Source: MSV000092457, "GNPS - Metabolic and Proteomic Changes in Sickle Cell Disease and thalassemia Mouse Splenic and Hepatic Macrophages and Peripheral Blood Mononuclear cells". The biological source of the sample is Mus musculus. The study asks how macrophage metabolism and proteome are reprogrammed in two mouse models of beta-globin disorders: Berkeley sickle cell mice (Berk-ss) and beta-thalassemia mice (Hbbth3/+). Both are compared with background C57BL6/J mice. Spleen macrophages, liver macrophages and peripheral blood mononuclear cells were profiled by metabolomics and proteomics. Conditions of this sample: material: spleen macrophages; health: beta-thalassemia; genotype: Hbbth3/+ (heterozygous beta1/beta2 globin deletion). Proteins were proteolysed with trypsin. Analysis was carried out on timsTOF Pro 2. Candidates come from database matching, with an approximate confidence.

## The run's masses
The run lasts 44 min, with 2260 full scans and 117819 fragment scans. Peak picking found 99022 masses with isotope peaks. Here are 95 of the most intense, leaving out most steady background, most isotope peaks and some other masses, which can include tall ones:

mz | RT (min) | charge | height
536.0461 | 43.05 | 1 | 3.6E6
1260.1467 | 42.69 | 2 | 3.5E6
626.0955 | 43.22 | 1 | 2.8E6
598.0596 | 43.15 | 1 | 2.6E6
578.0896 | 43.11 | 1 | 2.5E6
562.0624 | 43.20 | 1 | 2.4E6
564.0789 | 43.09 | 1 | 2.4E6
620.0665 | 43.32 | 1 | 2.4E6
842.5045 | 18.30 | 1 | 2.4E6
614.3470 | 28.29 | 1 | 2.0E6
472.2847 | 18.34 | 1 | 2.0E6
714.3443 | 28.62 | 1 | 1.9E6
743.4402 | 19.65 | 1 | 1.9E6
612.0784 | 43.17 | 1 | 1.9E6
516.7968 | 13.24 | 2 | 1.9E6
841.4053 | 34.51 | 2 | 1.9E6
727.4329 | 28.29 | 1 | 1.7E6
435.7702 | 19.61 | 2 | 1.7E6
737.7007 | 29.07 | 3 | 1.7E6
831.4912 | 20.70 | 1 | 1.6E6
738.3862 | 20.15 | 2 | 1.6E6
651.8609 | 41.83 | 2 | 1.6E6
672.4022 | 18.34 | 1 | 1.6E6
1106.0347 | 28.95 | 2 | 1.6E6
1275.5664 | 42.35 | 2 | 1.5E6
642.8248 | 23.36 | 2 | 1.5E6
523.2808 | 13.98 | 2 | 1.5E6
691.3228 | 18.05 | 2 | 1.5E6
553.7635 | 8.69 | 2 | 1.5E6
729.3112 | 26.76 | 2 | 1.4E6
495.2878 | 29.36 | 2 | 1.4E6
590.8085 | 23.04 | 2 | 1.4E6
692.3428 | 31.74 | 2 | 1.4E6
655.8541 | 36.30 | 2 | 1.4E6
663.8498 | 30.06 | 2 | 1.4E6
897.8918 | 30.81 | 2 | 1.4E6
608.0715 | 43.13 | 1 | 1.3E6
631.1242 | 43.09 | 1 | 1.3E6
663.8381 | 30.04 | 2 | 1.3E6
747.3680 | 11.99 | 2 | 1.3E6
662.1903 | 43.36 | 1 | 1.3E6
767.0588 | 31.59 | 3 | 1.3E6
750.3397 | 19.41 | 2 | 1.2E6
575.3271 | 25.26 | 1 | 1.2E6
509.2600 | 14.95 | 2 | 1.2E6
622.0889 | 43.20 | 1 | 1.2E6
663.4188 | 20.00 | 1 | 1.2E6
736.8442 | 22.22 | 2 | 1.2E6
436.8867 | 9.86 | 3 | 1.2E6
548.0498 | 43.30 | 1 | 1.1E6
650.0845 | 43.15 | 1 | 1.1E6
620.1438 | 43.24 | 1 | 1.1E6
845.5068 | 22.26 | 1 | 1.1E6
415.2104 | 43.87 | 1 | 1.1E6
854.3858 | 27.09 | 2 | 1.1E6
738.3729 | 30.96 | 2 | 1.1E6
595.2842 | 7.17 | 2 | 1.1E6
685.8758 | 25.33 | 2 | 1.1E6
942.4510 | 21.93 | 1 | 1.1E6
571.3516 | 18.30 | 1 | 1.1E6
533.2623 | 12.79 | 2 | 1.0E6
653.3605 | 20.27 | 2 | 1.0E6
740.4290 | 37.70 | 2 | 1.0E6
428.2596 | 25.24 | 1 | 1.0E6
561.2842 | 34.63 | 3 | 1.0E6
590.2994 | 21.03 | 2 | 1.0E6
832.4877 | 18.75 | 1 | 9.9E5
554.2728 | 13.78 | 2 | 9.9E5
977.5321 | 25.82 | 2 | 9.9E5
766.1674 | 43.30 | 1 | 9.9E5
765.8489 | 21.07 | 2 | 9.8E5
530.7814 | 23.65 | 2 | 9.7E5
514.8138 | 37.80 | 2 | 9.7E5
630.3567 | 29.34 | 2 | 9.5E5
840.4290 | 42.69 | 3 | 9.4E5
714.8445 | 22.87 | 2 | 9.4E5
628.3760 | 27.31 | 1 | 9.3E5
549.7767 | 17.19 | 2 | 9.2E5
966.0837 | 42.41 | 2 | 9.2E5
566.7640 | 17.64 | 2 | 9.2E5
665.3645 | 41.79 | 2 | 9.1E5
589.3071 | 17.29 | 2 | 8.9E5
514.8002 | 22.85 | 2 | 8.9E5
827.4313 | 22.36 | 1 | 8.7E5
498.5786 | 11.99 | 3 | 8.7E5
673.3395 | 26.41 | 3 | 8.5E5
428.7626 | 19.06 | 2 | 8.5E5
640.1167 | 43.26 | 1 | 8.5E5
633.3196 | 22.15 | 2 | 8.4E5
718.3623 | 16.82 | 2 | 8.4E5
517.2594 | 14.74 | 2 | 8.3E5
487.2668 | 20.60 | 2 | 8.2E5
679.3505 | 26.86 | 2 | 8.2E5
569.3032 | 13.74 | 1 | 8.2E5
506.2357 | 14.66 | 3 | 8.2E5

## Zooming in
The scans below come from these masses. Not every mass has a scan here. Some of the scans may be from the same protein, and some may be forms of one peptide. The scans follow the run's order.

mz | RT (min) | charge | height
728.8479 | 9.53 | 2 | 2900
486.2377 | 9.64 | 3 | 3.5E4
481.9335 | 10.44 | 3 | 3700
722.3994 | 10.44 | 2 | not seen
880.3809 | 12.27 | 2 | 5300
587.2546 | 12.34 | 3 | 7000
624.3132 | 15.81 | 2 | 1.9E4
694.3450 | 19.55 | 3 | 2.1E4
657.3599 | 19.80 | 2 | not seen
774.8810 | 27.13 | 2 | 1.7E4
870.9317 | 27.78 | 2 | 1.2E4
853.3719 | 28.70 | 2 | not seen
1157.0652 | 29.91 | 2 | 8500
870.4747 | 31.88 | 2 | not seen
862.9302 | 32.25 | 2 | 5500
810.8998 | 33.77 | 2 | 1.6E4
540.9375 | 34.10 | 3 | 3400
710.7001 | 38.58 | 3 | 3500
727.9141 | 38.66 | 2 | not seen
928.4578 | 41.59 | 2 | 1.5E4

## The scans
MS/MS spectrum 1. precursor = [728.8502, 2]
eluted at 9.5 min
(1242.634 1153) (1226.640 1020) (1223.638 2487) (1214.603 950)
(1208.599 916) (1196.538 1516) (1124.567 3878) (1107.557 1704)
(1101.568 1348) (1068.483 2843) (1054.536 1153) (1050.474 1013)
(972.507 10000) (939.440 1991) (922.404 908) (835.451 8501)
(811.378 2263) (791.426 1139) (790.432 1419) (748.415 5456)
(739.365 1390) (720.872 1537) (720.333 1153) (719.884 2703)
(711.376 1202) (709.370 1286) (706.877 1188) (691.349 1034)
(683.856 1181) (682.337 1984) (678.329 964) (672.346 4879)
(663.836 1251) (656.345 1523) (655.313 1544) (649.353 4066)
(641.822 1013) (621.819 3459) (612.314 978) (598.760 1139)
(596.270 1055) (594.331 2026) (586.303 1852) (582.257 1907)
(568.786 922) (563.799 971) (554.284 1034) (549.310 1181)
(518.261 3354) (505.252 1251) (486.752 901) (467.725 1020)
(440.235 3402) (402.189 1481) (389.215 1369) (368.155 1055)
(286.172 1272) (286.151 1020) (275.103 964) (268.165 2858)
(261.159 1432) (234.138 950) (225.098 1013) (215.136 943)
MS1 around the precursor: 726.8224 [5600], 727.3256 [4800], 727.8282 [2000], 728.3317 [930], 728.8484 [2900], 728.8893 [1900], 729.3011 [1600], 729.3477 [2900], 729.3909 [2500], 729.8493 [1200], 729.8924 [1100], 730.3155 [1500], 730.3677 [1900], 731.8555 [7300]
Peptide: FLQEQENQHQR, probability 0.99
Explained peaks: y3 440.235 | y5 682.337 | y6 811.378 | y7 939.440 | y8 1068.483 | y9 1196.538 | y10^2+ 655.313 | b2 261.159 | b3 389.215 | b4 518.261 | y2-NH3 286.151 | y7-NH3 922.404 | y8-H2O 1050.474 | parent-NH3^2+ 720.333
Another precursor seems to contribute: ITAAQHSVTGSAVSK, 2+, precursor 728.89. Ions: b2 215.136 | y7 649.353 | y8 748.415 | y9 835.451 | y10 972.507 | b12 1124.567 | b13 1223.638 | y13 1242.634

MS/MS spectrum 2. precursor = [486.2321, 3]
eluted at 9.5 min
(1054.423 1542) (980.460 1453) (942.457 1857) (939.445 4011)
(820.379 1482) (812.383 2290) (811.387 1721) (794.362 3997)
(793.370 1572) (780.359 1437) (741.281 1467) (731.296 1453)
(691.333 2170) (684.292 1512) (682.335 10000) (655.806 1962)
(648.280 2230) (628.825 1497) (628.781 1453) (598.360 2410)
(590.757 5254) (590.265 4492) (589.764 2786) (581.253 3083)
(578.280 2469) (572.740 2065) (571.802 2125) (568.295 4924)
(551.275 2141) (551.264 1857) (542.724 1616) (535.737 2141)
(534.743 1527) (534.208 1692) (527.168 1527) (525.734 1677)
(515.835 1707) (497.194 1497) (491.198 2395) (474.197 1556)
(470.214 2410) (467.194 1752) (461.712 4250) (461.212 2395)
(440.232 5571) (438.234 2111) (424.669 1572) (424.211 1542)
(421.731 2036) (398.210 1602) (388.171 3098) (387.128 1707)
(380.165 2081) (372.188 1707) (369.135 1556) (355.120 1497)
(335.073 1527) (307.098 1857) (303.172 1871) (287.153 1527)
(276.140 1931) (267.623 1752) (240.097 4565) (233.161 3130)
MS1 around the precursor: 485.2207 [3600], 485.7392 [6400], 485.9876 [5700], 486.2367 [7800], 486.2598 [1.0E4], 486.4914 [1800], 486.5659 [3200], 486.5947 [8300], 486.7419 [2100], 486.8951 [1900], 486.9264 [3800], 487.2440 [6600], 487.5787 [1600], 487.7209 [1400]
The same neutral mass as scan 1, in a different charge state and at about the same time. Shared peaks include that scan's y3, y5, y6 and y7.
Peptide: FLQEQENQHQR, probability 0.99
Explained peaks: y2 303.172 | y3 440.232 | y4 568.295 | y5 682.335 | y6 811.387 | y7 939.445 | y7^2+ 470.214 | y8^2+ 534.743 | y4-NH3 551.264 | y4-NH3^2+ 276.140 | y6-H2O 793.370 | y6-NH3 794.362 | y7-H2O^2+ 461.212 | y7-NH3^2+ 461.712 | y8-H2O^2+ 525.734 | y9-H2O^2+ 589.764 | y9-NH3^2+ 590.265 | b3-NH3 372.188 | a2 233.161 | int NQH 380.165

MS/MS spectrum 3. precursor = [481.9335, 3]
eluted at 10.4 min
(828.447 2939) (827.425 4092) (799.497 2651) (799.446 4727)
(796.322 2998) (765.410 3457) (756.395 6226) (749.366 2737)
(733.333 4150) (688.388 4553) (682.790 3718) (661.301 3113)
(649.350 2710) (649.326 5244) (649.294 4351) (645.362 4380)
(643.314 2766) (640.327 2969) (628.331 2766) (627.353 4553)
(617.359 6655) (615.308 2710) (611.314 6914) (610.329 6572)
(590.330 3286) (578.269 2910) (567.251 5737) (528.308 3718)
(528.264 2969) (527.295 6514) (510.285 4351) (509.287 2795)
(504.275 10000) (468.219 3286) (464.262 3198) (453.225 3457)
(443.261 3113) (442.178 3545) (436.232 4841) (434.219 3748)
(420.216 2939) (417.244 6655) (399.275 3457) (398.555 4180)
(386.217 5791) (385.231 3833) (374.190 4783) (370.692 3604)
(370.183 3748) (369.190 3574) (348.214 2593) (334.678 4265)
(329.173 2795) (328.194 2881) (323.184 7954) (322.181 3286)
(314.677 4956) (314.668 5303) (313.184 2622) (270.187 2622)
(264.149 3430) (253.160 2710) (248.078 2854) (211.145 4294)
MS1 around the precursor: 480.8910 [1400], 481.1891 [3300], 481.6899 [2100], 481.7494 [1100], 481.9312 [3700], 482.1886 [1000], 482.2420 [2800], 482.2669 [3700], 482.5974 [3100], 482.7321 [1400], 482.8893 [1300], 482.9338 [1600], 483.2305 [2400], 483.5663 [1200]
Peptide: LRQETQALSAQAK, probability 0.99
Explained peaks: y4 417.244 | y5 504.275 | y6 617.359 | y7 688.388 | b2 270.187 | b4 527.295 | b4^2+ 264.149 | b5 628.331 | b5^2+ 314.677 | b6 756.395 | b7 827.425 | b12^2+ 649.350 | y3-H2O 328.194 | y8-NH3 799.446 | b4-H2O 509.287 | b5-H2O 610.329 | b5-NH3 611.314 | b6-NH3^2+ 370.183 | int QAL 313.184

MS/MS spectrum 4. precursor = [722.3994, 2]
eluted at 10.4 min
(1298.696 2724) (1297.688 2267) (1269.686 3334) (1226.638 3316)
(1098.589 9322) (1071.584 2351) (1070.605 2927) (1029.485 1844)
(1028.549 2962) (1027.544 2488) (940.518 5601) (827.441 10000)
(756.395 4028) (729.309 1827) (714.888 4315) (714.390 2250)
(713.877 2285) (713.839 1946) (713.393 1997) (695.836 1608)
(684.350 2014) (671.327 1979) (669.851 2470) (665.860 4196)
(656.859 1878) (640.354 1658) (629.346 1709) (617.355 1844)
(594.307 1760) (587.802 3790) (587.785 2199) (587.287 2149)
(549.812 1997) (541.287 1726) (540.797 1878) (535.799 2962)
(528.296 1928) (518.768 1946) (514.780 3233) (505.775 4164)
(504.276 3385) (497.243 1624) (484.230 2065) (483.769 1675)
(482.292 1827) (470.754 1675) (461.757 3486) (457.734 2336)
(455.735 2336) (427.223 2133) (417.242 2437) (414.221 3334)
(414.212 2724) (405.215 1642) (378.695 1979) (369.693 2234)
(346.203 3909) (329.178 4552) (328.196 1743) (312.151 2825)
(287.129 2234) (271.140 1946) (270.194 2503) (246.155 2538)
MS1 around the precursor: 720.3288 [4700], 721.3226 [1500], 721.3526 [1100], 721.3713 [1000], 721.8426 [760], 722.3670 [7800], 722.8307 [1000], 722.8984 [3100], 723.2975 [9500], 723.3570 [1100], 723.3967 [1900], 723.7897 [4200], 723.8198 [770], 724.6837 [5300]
Same neutral mass as scan 3, at another charge and at about the same time. The peaks in common include that scan's b2, b6, b7, y4, y5 and y6.
Peptide: LRQETQALSAQAK, probability 0.99
Explained peaks: y3 346.203 | y4 417.242 | y5 504.276 | y6 617.355 | y11^2+ 587.802 | y12^2+ 665.860 | b2 270.194 | b6 756.395 | b7 827.441 | b7^2+ 414.221 | b8 940.518 | b9 1027.544 | b10 1098.589 | b11 1226.638 | b12 1297.688 | y3-H2O 328.196 | y3-NH3 329.178 | y10-H2O 1028.549 | y10-H2O^2+ 514.780 | y12-H2O^2+ 656.859 | b6-H2O^2+ 369.693 | b7-H2O^2+ 405.215 | b8-H2O^2+ 461.757 | b9-NH3^2+ 505.775 | b10-H2O^2+ 540.797 | b10-NH3^2+ 541.287 | a12 1269.686 | parent-H2O^2+ 713.393 | parent-NH3^2+ 713.877 | int AQA 271.140 | int RQE 414.212 | b12 isotope 1298.696

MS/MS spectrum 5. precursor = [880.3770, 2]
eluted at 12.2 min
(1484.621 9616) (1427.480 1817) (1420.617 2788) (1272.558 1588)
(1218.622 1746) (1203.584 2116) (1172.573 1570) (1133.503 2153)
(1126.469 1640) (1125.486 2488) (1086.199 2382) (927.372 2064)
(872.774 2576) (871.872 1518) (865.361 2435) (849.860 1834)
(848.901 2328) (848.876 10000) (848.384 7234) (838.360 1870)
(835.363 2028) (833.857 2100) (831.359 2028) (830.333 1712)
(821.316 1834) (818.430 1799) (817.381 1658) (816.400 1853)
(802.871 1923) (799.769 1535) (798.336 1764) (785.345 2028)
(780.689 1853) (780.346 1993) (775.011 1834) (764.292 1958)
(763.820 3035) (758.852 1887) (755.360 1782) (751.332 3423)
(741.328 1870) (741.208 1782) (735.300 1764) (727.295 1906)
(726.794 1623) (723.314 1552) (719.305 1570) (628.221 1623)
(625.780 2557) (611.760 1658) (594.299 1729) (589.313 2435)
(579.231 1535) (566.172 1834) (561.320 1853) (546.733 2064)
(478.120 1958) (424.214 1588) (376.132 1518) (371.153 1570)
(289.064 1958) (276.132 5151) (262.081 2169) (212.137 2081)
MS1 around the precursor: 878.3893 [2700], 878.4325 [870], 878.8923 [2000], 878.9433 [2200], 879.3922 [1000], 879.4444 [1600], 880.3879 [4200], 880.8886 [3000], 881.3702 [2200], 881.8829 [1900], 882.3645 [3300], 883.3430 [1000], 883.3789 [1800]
Peptide: M[+15.9949]KPDFSSAESPEM[+15.9949]SGK, probability 0.90
Explained peaks: y7 751.332 | y11 1125.486 | y12 1272.558 | y14 1484.621 | b13^2+ 735.300 | b13-NH3^2+ 726.794 | b15-H2O^2+ 798.336 | parent-CH4SO^2+ 848.384 | parent-NH3^2+ 871.872 | b13-NH3^2+ isotope 727.295

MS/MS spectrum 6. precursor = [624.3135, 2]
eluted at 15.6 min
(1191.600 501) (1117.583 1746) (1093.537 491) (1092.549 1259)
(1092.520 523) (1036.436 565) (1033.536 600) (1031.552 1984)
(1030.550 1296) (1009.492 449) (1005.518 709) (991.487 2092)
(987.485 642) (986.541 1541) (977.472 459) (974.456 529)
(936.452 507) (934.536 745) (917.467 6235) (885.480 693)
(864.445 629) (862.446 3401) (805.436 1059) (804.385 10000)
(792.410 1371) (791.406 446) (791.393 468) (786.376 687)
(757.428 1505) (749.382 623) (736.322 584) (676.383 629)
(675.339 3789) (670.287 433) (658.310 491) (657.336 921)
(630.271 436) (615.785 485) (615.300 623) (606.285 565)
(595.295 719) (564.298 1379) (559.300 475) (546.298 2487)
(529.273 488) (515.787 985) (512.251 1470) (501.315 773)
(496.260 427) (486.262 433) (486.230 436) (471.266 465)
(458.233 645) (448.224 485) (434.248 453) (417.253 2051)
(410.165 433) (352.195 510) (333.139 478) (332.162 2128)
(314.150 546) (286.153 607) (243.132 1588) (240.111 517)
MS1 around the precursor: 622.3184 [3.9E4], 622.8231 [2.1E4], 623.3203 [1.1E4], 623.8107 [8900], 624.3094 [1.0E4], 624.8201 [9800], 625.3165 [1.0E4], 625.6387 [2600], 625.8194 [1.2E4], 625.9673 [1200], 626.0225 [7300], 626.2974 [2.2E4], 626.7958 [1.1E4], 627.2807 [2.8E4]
Peptide: GPTEADELMKR picked at isotope +1, probability 0.90
Explained peaks: y3 434.248 | y5 676.383 | y6 791.406 | y7 862.446 | y8 991.487 | y9 1092.549 | y10^2+ 595.295 | y8-NH3 974.456 | parent-NH3^2+ 615.300 | y6 isotope 792.410
Another precursor seems to contribute: MSLIEEEGGKR, 2+, precursor 624.81. Ions: b3 332.162 | y5 546.298 | y6 675.339 | y7 804.385 | y8 917.467 | y9 1030.550 | y10 1117.583

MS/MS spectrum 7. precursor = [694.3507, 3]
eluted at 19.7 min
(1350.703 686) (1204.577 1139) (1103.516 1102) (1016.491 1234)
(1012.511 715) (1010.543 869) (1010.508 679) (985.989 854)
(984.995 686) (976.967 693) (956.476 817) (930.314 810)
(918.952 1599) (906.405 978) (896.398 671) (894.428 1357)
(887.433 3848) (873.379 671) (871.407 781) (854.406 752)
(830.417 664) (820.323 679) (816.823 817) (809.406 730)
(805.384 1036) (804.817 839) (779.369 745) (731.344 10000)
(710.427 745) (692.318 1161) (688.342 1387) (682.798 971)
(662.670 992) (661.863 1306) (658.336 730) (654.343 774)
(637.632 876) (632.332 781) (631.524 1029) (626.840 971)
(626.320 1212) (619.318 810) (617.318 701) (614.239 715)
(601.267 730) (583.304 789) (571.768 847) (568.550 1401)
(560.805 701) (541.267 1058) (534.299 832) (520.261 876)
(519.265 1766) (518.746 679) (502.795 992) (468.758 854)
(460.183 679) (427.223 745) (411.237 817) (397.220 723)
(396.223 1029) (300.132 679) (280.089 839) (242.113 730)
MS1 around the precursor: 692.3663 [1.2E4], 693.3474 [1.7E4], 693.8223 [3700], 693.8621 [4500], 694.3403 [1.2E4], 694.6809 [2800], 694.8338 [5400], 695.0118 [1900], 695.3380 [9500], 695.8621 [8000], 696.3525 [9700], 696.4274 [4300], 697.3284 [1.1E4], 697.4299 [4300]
Peptide: LGPQKPQQTSEGVPDAWSR, probability 0.99
Explained peaks: y4 519.265 | y6 731.344 | y7 830.417 | y8 887.433 | y9 1016.491 | y10 1103.516 | y11 1204.577 | y14^2+ 779.369 | b4 396.223 | b12^2+ 626.320 | b13 1350.703 | b12-H2O^2+ 617.318 | parent-H2O^3+ 688.342 | int GPQK 411.237 | int DAWS 460.183

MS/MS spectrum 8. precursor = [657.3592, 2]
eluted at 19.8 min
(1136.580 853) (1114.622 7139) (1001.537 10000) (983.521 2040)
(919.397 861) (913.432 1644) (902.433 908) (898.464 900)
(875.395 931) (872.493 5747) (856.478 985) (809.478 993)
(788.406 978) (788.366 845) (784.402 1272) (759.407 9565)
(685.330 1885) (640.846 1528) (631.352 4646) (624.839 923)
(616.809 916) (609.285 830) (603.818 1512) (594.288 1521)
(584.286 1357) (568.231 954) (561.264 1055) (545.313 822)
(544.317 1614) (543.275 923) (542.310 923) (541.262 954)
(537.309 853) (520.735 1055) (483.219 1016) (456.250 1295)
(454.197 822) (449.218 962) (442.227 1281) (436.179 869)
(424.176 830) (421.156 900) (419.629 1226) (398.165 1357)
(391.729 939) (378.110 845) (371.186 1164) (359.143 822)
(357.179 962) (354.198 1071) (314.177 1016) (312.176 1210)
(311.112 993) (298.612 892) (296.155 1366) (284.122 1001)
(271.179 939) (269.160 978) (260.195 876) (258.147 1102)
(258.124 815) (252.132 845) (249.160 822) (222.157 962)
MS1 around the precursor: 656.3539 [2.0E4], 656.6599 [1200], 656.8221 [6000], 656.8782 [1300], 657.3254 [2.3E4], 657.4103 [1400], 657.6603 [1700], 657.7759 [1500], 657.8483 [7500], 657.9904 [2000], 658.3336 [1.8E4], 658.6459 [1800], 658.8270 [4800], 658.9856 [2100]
Peptide: AQLEIQSQQLR, probability 0.99
Explained peaks: y4 544.317 | y5 631.352 | y6 759.407 | y7 872.493 | y8 1001.537 | y9 1114.622 | b4 442.227 | b8 898.464 | y2-NH3 271.179 | y8-H2O 983.521 | b3-NH3 296.155 | b5-H2O 537.309

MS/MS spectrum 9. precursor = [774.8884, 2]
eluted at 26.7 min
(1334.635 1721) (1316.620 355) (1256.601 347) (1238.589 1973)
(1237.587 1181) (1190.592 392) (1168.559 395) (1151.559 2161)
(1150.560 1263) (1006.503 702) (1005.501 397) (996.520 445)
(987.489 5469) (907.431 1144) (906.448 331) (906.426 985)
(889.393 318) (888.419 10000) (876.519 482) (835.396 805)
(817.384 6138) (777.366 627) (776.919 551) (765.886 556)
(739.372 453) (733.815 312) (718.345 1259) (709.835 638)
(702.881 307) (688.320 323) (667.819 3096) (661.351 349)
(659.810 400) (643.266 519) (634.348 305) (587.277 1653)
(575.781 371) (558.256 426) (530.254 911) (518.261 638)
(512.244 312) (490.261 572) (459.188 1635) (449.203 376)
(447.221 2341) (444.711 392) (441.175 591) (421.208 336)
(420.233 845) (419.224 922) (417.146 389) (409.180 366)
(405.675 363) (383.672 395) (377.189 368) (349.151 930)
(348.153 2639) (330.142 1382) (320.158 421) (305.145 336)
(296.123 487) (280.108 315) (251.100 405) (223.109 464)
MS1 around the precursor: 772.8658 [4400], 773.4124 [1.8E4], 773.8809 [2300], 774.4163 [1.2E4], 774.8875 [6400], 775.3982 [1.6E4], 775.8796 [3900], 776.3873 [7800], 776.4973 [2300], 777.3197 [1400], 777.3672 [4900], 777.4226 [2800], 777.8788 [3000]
Peptide: not identified

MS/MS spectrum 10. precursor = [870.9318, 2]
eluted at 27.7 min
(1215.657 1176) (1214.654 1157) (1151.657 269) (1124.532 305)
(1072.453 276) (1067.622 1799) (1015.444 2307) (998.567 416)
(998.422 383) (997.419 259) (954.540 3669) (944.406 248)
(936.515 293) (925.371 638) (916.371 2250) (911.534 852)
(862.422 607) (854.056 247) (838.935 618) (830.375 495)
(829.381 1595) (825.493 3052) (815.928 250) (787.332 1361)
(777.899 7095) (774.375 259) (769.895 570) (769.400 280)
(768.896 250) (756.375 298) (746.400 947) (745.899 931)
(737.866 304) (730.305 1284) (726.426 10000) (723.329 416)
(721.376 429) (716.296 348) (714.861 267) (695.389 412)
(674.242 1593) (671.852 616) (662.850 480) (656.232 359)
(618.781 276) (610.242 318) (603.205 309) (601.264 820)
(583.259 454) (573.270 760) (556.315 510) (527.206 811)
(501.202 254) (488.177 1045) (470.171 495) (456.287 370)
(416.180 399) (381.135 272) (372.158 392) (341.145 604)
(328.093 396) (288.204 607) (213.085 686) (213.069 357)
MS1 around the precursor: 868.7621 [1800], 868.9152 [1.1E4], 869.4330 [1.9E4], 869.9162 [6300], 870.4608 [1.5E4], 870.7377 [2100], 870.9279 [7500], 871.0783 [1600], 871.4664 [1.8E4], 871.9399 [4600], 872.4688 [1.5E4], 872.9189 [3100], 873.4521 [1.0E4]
Peptide: ADPDQM[+15.9949]IEVPNNIIR, probability 0.99
Explained peaks: y2 288.204 | y6 726.426 | y7 825.493 | y8 954.540 | y9 1067.622 | y10 1214.654 | y11^2+ 671.852 | y13^2+ 777.899 | b5 527.206 | b6 674.242 | b7 787.332 | b8 916.371 | b9 1015.444 | y8-H2O 936.515 | y11-H2O^2+ 662.850 | y13-CH4SO^2+ 745.899 | y13-H2O^2+ 768.896 | y13-NH3^2+ 769.400 | b4-H2O 381.135 | b6-H2O 656.232 | b7-CH4SO 723.329 | b9-H2O 997.419 | b9-NH3 998.422 | parent-CH4SO^2+ 838.935 | parent-NH3^2+ 862.422 | int DP 213.085 | int PDQ 341.145 | int PDQM[+15.9949] 488.177 | int PDQM[+15.9949]I 601.264 | int PDQM[+15.9949]IE 730.305 | y13-CH4SO^2+ isotope 746.400 | y10 isotope 1215.657

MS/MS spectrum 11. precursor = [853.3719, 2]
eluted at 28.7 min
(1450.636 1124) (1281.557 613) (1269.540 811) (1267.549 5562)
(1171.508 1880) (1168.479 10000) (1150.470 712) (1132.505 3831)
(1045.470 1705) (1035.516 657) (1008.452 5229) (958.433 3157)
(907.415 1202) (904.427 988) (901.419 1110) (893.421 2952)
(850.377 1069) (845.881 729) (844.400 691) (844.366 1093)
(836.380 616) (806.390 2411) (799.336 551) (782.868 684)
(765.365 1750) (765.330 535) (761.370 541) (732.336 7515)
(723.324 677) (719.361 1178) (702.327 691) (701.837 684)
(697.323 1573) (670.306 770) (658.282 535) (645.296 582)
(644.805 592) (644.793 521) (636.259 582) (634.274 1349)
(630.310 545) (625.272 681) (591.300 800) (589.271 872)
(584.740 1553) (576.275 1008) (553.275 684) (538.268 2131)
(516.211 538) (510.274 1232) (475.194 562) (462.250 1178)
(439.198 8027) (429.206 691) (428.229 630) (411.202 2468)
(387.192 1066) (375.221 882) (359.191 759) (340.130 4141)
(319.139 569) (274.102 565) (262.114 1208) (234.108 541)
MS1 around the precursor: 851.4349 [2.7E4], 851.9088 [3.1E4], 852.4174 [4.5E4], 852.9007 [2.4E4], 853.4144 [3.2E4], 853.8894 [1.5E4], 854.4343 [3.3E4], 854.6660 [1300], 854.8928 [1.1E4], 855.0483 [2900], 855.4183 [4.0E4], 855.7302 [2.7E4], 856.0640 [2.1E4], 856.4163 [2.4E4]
Peptide: C[+39.9949]VPVVC[+57.0215]DSSQESEVK, probability 0.75 or something unlisted, probability 0.25
Explained peaks: y3 375.221 | y4 462.250 | y5 591.300 | y6 719.361 | y7 806.390 | y8 893.421 | y9 1008.452 | y10 1168.479 | y10^2+ 584.740 | y11 1267.549 | y11^2+ 634.274 | y13^2+ 732.336 | b3 340.130 | b4 439.198 | b5 538.268 | y6-NH3 702.327 | y10-H2O 1150.470 | y11-H2O^2+ 625.272 | y13-H2O^2+ 723.324 | a4 411.202 | a5 510.274 | parent-H2O^2+ 844.366 | int PVVC[+57.0215]DS 658.282

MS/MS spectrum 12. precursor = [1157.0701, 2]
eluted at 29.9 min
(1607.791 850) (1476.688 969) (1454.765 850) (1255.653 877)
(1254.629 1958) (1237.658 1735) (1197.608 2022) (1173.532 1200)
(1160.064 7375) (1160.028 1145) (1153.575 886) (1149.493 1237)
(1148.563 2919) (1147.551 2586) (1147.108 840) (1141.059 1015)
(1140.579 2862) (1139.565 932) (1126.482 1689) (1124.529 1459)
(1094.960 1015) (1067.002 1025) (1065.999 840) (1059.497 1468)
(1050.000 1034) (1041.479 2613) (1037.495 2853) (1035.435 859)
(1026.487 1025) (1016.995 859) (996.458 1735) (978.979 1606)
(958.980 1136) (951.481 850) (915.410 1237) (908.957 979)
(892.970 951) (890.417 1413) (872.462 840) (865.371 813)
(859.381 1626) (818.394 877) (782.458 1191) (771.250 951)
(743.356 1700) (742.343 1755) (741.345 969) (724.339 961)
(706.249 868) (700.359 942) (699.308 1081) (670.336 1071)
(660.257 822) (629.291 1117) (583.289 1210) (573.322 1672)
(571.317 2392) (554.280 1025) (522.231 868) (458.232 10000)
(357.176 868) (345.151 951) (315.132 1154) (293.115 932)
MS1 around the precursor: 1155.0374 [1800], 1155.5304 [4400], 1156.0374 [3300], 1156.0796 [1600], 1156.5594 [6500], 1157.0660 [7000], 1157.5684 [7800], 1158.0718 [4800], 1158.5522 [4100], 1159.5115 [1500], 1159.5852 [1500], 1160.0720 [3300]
Peptide: LGADGAGSTESLGGPLETELPEGR, probability 0.90
Explained peaks: y4 458.232 | y5 571.317 | y6 700.359 | y10 1140.579 | y11 1197.608 | y12 1254.629 | y14 1454.765 | y20^2+ 978.979 | b4 357.176 | b8 629.291 | b10 859.381 | b12 1059.497 | b14 1173.532 | b12-H2O 1041.479 | parent-NH3^2+ 1148.563 | int ADGA 315.132

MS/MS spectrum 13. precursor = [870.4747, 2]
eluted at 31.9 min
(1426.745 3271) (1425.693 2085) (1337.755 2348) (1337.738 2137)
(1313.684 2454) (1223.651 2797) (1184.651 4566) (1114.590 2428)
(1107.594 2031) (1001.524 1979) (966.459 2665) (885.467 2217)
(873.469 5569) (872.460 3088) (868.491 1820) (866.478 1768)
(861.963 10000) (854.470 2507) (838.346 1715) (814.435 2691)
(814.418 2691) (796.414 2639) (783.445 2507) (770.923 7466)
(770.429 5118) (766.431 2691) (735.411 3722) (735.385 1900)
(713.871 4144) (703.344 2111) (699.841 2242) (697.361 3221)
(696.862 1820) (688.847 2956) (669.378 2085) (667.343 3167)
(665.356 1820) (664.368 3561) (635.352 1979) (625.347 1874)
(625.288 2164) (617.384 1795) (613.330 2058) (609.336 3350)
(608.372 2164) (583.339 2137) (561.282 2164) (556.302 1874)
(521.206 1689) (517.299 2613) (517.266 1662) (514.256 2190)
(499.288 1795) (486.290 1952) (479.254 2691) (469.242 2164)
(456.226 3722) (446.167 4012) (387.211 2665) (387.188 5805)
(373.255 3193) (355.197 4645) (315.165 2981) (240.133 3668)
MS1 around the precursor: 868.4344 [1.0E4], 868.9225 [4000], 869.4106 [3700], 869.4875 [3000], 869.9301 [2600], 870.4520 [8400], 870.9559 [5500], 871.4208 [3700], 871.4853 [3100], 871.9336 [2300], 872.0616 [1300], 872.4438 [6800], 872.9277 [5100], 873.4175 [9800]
Peptide: ISINQALQHAFIQEK, probability 0.99
Explained peaks: y4 517.299 | y5 664.368 | y6 735.411 | y7 872.460 | y10 1184.651 | y12 1426.745 | y12^2+ 713.871 | y13^2+ 770.429 | b5 556.302 | b8 868.491 | b11 1223.651 | y3-NH3 387.188 | y4-H2O 499.288 | b6-H2O 609.336 | parent-NH3^2+ 861.963 | int SIN 315.165

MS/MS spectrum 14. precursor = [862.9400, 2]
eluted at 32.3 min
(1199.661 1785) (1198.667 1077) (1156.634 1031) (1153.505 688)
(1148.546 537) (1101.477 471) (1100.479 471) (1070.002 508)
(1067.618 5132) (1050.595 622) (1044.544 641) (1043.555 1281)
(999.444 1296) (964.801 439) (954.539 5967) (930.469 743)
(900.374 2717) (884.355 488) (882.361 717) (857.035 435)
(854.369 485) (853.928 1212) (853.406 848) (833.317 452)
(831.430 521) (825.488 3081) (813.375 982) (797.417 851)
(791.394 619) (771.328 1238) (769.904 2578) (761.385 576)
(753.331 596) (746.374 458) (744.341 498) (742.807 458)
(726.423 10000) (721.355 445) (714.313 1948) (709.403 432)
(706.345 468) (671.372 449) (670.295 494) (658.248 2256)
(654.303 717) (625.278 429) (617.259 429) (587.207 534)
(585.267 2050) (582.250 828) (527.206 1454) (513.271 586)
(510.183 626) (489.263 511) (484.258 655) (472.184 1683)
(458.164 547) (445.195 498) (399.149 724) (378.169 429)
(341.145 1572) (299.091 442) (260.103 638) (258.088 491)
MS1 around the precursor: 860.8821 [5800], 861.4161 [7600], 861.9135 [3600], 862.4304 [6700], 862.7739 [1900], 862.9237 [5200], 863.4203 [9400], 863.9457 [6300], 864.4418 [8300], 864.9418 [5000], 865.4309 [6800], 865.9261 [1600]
Compared with scan 10, the neutral mass is about 15.98 Da lighter. The peaks in common include that scan's b5, y6, y7, y8 and y9. Shifted by that mass, divided by the ion's charge: scan 10's b6 to 658.248, b8 to 900.374, b9 to 999.444, y10 to 1198.667, y13^2+ to 769.904.
Peptide: ADPDQMIEVPNNIIR, probability 0.99
Explained peaks: y6 726.423 | y7 825.488 | y8 954.539 | y9 1067.618 | y10 1198.667 | y13^2+ 769.904 | b4 399.149 | b5 527.206 | b6 658.248 | b7 771.328 | b8 900.374 | b9 999.444 | y6-NH3 709.403 | y9-NH3 1050.595 | y13-NH3^2+ 761.385 | b5-NH3 510.183 | b7-H2O 753.331 | b8-H2O 882.361 | parent-H2O^2+ 853.928 | int QM 260.103 | int PDQ 341.145 | int PDQM 472.184 | int PDQMI 585.267 | int PDQMIE 714.313

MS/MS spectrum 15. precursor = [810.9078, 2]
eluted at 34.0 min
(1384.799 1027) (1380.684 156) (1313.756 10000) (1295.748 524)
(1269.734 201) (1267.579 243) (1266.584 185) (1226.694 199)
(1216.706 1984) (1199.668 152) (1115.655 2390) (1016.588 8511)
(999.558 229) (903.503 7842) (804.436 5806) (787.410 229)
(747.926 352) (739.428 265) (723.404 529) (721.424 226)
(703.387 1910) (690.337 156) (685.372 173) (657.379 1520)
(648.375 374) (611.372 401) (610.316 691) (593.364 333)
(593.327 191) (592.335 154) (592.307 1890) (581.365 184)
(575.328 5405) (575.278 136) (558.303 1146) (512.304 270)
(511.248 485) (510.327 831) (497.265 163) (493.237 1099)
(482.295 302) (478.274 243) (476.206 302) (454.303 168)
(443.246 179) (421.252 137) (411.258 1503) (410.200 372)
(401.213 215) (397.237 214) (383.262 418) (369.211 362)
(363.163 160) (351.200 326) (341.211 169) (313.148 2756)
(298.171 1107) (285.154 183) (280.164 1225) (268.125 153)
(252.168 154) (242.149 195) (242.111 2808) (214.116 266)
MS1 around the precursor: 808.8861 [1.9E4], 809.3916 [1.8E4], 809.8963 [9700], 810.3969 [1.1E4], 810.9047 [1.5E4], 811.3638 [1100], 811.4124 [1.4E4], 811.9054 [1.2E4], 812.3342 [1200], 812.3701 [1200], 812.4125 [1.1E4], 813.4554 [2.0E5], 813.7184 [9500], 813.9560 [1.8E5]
Peptide: IQLADWMEDKFPK, probability 0.60 or something unlisted, probability 0.40
Explained peaks: y10 1266.584 | y11^2+ 690.337 | b2 242.149 | y10 isotope 1267.579

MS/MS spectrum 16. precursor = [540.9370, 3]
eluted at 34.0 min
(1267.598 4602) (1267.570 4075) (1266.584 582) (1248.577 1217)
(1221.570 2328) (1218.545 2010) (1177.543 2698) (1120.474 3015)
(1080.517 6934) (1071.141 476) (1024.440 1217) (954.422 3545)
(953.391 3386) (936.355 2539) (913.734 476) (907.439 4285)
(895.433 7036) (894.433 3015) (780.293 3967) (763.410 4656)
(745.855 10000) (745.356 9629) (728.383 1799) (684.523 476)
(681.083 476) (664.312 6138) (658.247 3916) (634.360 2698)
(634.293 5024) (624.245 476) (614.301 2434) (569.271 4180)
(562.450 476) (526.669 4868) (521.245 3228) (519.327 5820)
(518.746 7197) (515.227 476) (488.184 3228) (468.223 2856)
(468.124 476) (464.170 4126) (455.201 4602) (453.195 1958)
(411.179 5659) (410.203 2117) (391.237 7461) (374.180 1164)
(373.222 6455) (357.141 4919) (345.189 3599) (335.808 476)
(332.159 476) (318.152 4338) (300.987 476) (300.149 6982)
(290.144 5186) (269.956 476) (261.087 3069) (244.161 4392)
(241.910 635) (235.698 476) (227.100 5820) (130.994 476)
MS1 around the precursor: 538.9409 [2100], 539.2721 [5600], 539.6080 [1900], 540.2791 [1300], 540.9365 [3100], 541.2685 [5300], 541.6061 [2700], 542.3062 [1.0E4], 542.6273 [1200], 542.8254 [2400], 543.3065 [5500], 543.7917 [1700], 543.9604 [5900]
Peptide: IQLADWMEDKFPK, probability 0.99
Explained peaks: y3 391.237 | y4 519.327 | y5 634.360 | y6 763.410 | y7 894.433 | y8 1080.517 | y10 1266.584 | y3-H2O 373.222 | y9-H2O 1177.543 | y10-H2O 1248.577 | y12-H2O^2+ 745.356 | y12-NH3^2+ 745.855

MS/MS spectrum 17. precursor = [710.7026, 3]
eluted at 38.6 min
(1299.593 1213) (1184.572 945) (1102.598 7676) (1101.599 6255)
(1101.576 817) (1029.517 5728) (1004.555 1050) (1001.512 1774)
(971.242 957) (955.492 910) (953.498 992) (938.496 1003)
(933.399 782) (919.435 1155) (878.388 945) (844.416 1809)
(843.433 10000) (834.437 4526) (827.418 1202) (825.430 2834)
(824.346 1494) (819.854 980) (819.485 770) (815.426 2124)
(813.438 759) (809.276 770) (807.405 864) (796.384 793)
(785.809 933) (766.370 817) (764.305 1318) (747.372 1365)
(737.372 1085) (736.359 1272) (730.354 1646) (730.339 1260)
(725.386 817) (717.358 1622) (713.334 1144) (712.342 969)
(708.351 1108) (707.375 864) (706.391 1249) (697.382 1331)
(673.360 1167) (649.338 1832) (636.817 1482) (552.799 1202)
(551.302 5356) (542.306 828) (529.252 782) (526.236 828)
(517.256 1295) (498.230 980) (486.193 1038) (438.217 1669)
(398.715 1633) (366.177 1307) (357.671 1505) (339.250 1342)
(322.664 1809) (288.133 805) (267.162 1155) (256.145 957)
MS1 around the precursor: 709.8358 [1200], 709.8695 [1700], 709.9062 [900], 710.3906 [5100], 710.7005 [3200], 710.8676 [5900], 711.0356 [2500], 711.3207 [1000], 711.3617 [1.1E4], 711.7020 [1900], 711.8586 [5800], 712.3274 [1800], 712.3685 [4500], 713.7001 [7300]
Peptide: HGVSYVSLWPGLVQTEMVK, probability 0.90
Explained peaks: y7 834.437 | y9 1004.555 | y10 1101.599 | y10^2+ 551.302 | b7 730.354 | b8 843.433 | b9 1029.517 | y6-H2O 717.358 | y10-H2O^2+ 542.306 | b5-H2O 526.236 | b7-H2O 712.342 | b8-H2O 825.430 | y10 isotope 1102.598

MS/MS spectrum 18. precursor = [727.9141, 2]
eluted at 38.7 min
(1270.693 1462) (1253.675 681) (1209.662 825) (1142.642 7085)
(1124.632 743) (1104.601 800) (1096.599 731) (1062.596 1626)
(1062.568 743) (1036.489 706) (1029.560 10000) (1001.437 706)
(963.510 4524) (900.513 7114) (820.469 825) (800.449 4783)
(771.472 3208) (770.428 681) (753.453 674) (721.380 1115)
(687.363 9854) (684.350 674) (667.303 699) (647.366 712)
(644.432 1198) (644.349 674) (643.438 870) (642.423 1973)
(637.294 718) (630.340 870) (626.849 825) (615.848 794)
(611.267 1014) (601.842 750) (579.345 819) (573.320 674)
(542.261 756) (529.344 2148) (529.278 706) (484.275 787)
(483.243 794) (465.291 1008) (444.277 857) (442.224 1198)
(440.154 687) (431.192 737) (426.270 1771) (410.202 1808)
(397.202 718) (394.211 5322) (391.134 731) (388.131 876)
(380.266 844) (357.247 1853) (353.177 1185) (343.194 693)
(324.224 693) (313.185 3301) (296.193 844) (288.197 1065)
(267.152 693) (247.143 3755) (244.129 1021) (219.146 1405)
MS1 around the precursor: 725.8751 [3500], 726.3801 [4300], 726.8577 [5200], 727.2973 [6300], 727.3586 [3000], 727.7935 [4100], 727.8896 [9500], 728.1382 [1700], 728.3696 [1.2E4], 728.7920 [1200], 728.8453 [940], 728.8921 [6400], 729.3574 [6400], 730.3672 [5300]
Peptide: ALQLEEELIQLR, probability 0.99
Explained peaks: y2 288.197 | y4 529.344 | y5 642.423 | y6 771.472 | y7 900.513 | y8 1029.560 | y9 1142.642 | y10 1270.693 | b3 313.185 | b4 426.270 | b6 684.350 | y6-H2O 753.453 | y9-H2O 1124.632 | y10-NH3 1253.675 | y10-H2O^2+ 626.849 | int LQLE 484.275

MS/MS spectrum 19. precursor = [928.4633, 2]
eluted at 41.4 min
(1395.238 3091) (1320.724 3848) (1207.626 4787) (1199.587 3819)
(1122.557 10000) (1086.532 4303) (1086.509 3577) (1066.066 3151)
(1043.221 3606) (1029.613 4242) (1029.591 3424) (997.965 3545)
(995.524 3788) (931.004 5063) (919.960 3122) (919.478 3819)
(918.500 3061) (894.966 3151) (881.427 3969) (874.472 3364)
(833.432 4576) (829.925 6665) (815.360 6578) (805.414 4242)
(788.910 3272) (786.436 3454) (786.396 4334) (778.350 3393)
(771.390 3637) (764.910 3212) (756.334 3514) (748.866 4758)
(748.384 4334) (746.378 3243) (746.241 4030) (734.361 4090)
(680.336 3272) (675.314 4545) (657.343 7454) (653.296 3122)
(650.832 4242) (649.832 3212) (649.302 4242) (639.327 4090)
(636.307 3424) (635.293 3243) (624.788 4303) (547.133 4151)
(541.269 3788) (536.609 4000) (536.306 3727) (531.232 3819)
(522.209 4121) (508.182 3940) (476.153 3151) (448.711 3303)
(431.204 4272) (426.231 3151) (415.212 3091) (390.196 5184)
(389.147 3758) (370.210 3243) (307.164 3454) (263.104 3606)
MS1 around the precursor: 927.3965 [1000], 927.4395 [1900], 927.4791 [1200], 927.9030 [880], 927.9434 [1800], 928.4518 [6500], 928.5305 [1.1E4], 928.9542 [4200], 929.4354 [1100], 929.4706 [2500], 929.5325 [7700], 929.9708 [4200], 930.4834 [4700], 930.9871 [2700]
Peptide: [-17.0265]-QHLC[+57.0215]LVFEPLSM[+15.9949]NLR, probability 0.90
Explained peaks: y5 636.307 | y9 1122.557 | b4 522.209 | b5 635.293 | b6 734.361 | b7 881.427 | y7-NH3^2+ 415.212

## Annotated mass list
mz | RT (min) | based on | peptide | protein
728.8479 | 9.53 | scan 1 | FLQEQENQHQR | Ccdc88b
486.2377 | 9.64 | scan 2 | FLQEQENQHQR | Ccdc88b
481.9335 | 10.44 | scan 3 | LRQETQALSAQAK | Ccdc88b
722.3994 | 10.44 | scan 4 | LRQETQALSAQAK | Ccdc88b
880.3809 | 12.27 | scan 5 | M[+15.9949]KPDFSSAESPEM[+15.9949]SGK | Dhrs1
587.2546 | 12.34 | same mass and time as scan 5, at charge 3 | M[+15.9949]KPDFSSAESPEM[+15.9949]SGK | Dhrs1
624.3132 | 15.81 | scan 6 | GPTEADELMKR picked at isotope +1 | G6pdx
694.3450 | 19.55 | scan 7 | LGPQKPQQTSEGVPDAWSR | Ccdc88b
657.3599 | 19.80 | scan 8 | AQLEIQSQQLR | Ccdc88b
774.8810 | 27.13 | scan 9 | unassigned | -
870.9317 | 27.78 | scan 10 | ADPDQM[+15.9949]IEVPNNIIR | Mndal
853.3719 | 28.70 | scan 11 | C[+39.9949]VPVVC[+57.0215]DSSQESEVK (uncertain) | Dhrs1, if the peptide is right
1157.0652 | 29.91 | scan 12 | LGADGAGSTESLGGPLETELPEGR | Ccdc88b
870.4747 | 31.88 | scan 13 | ISINQALQHAFIQEK | Prp4k
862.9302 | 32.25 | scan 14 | ADPDQMIEVPNNIIR | Mndal
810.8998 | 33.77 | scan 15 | IQLADWMEDKFPK (uncertain) | Mndal (or a close relative), if the peptide is right
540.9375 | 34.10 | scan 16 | IQLADWMEDKFPK | Mndal (or a close relative)
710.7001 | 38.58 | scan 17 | HGVSYVSLWPGLVQTEMVK | Dhrs1
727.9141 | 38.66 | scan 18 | ALQLEEELIQLR | Ccdc88b
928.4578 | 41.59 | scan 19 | [-17.0265]-QHLC[+57.0215]LVFEPLSM[+15.9949]NLR | Prp4k

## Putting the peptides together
- Scans 1, 2, 3, 4, 7, 8, 12 and 18: 6 peptides of Coiled-coil domain-containing protein 88B (Ccdc88b, Q4QRL3). These scans cover residues 303-315, 698-716, 910-920, 950-961, 1206-1216 and 1343-1366 of its 1481 residues.
- Scans 5 and 17: 2 peptides of Dehydrogenase/reductase SDR family member 1 (Dhrs1, Q99L04). These scans cover residues 184-202 and 219-234 of its 313 residues. Scan 11 may belong here too.
- Scans 10, 14 and 16: 2 peptides of Myeloid cell nuclear differentiation antigen-like protein (Mndal, D0QMC3). These scans cover residues 45-57 and 392-406 of its 538 residues. 1 of the peptides could also come from a close relative. Scan 15 may belong here too.
- Scans 13 and 19: 2 peptides of Serine/threonine-protein kinase PRP4 homolog (Prp4k, Q61136). These scans cover residues 761-775 and 992-1006 of its 1007 residues.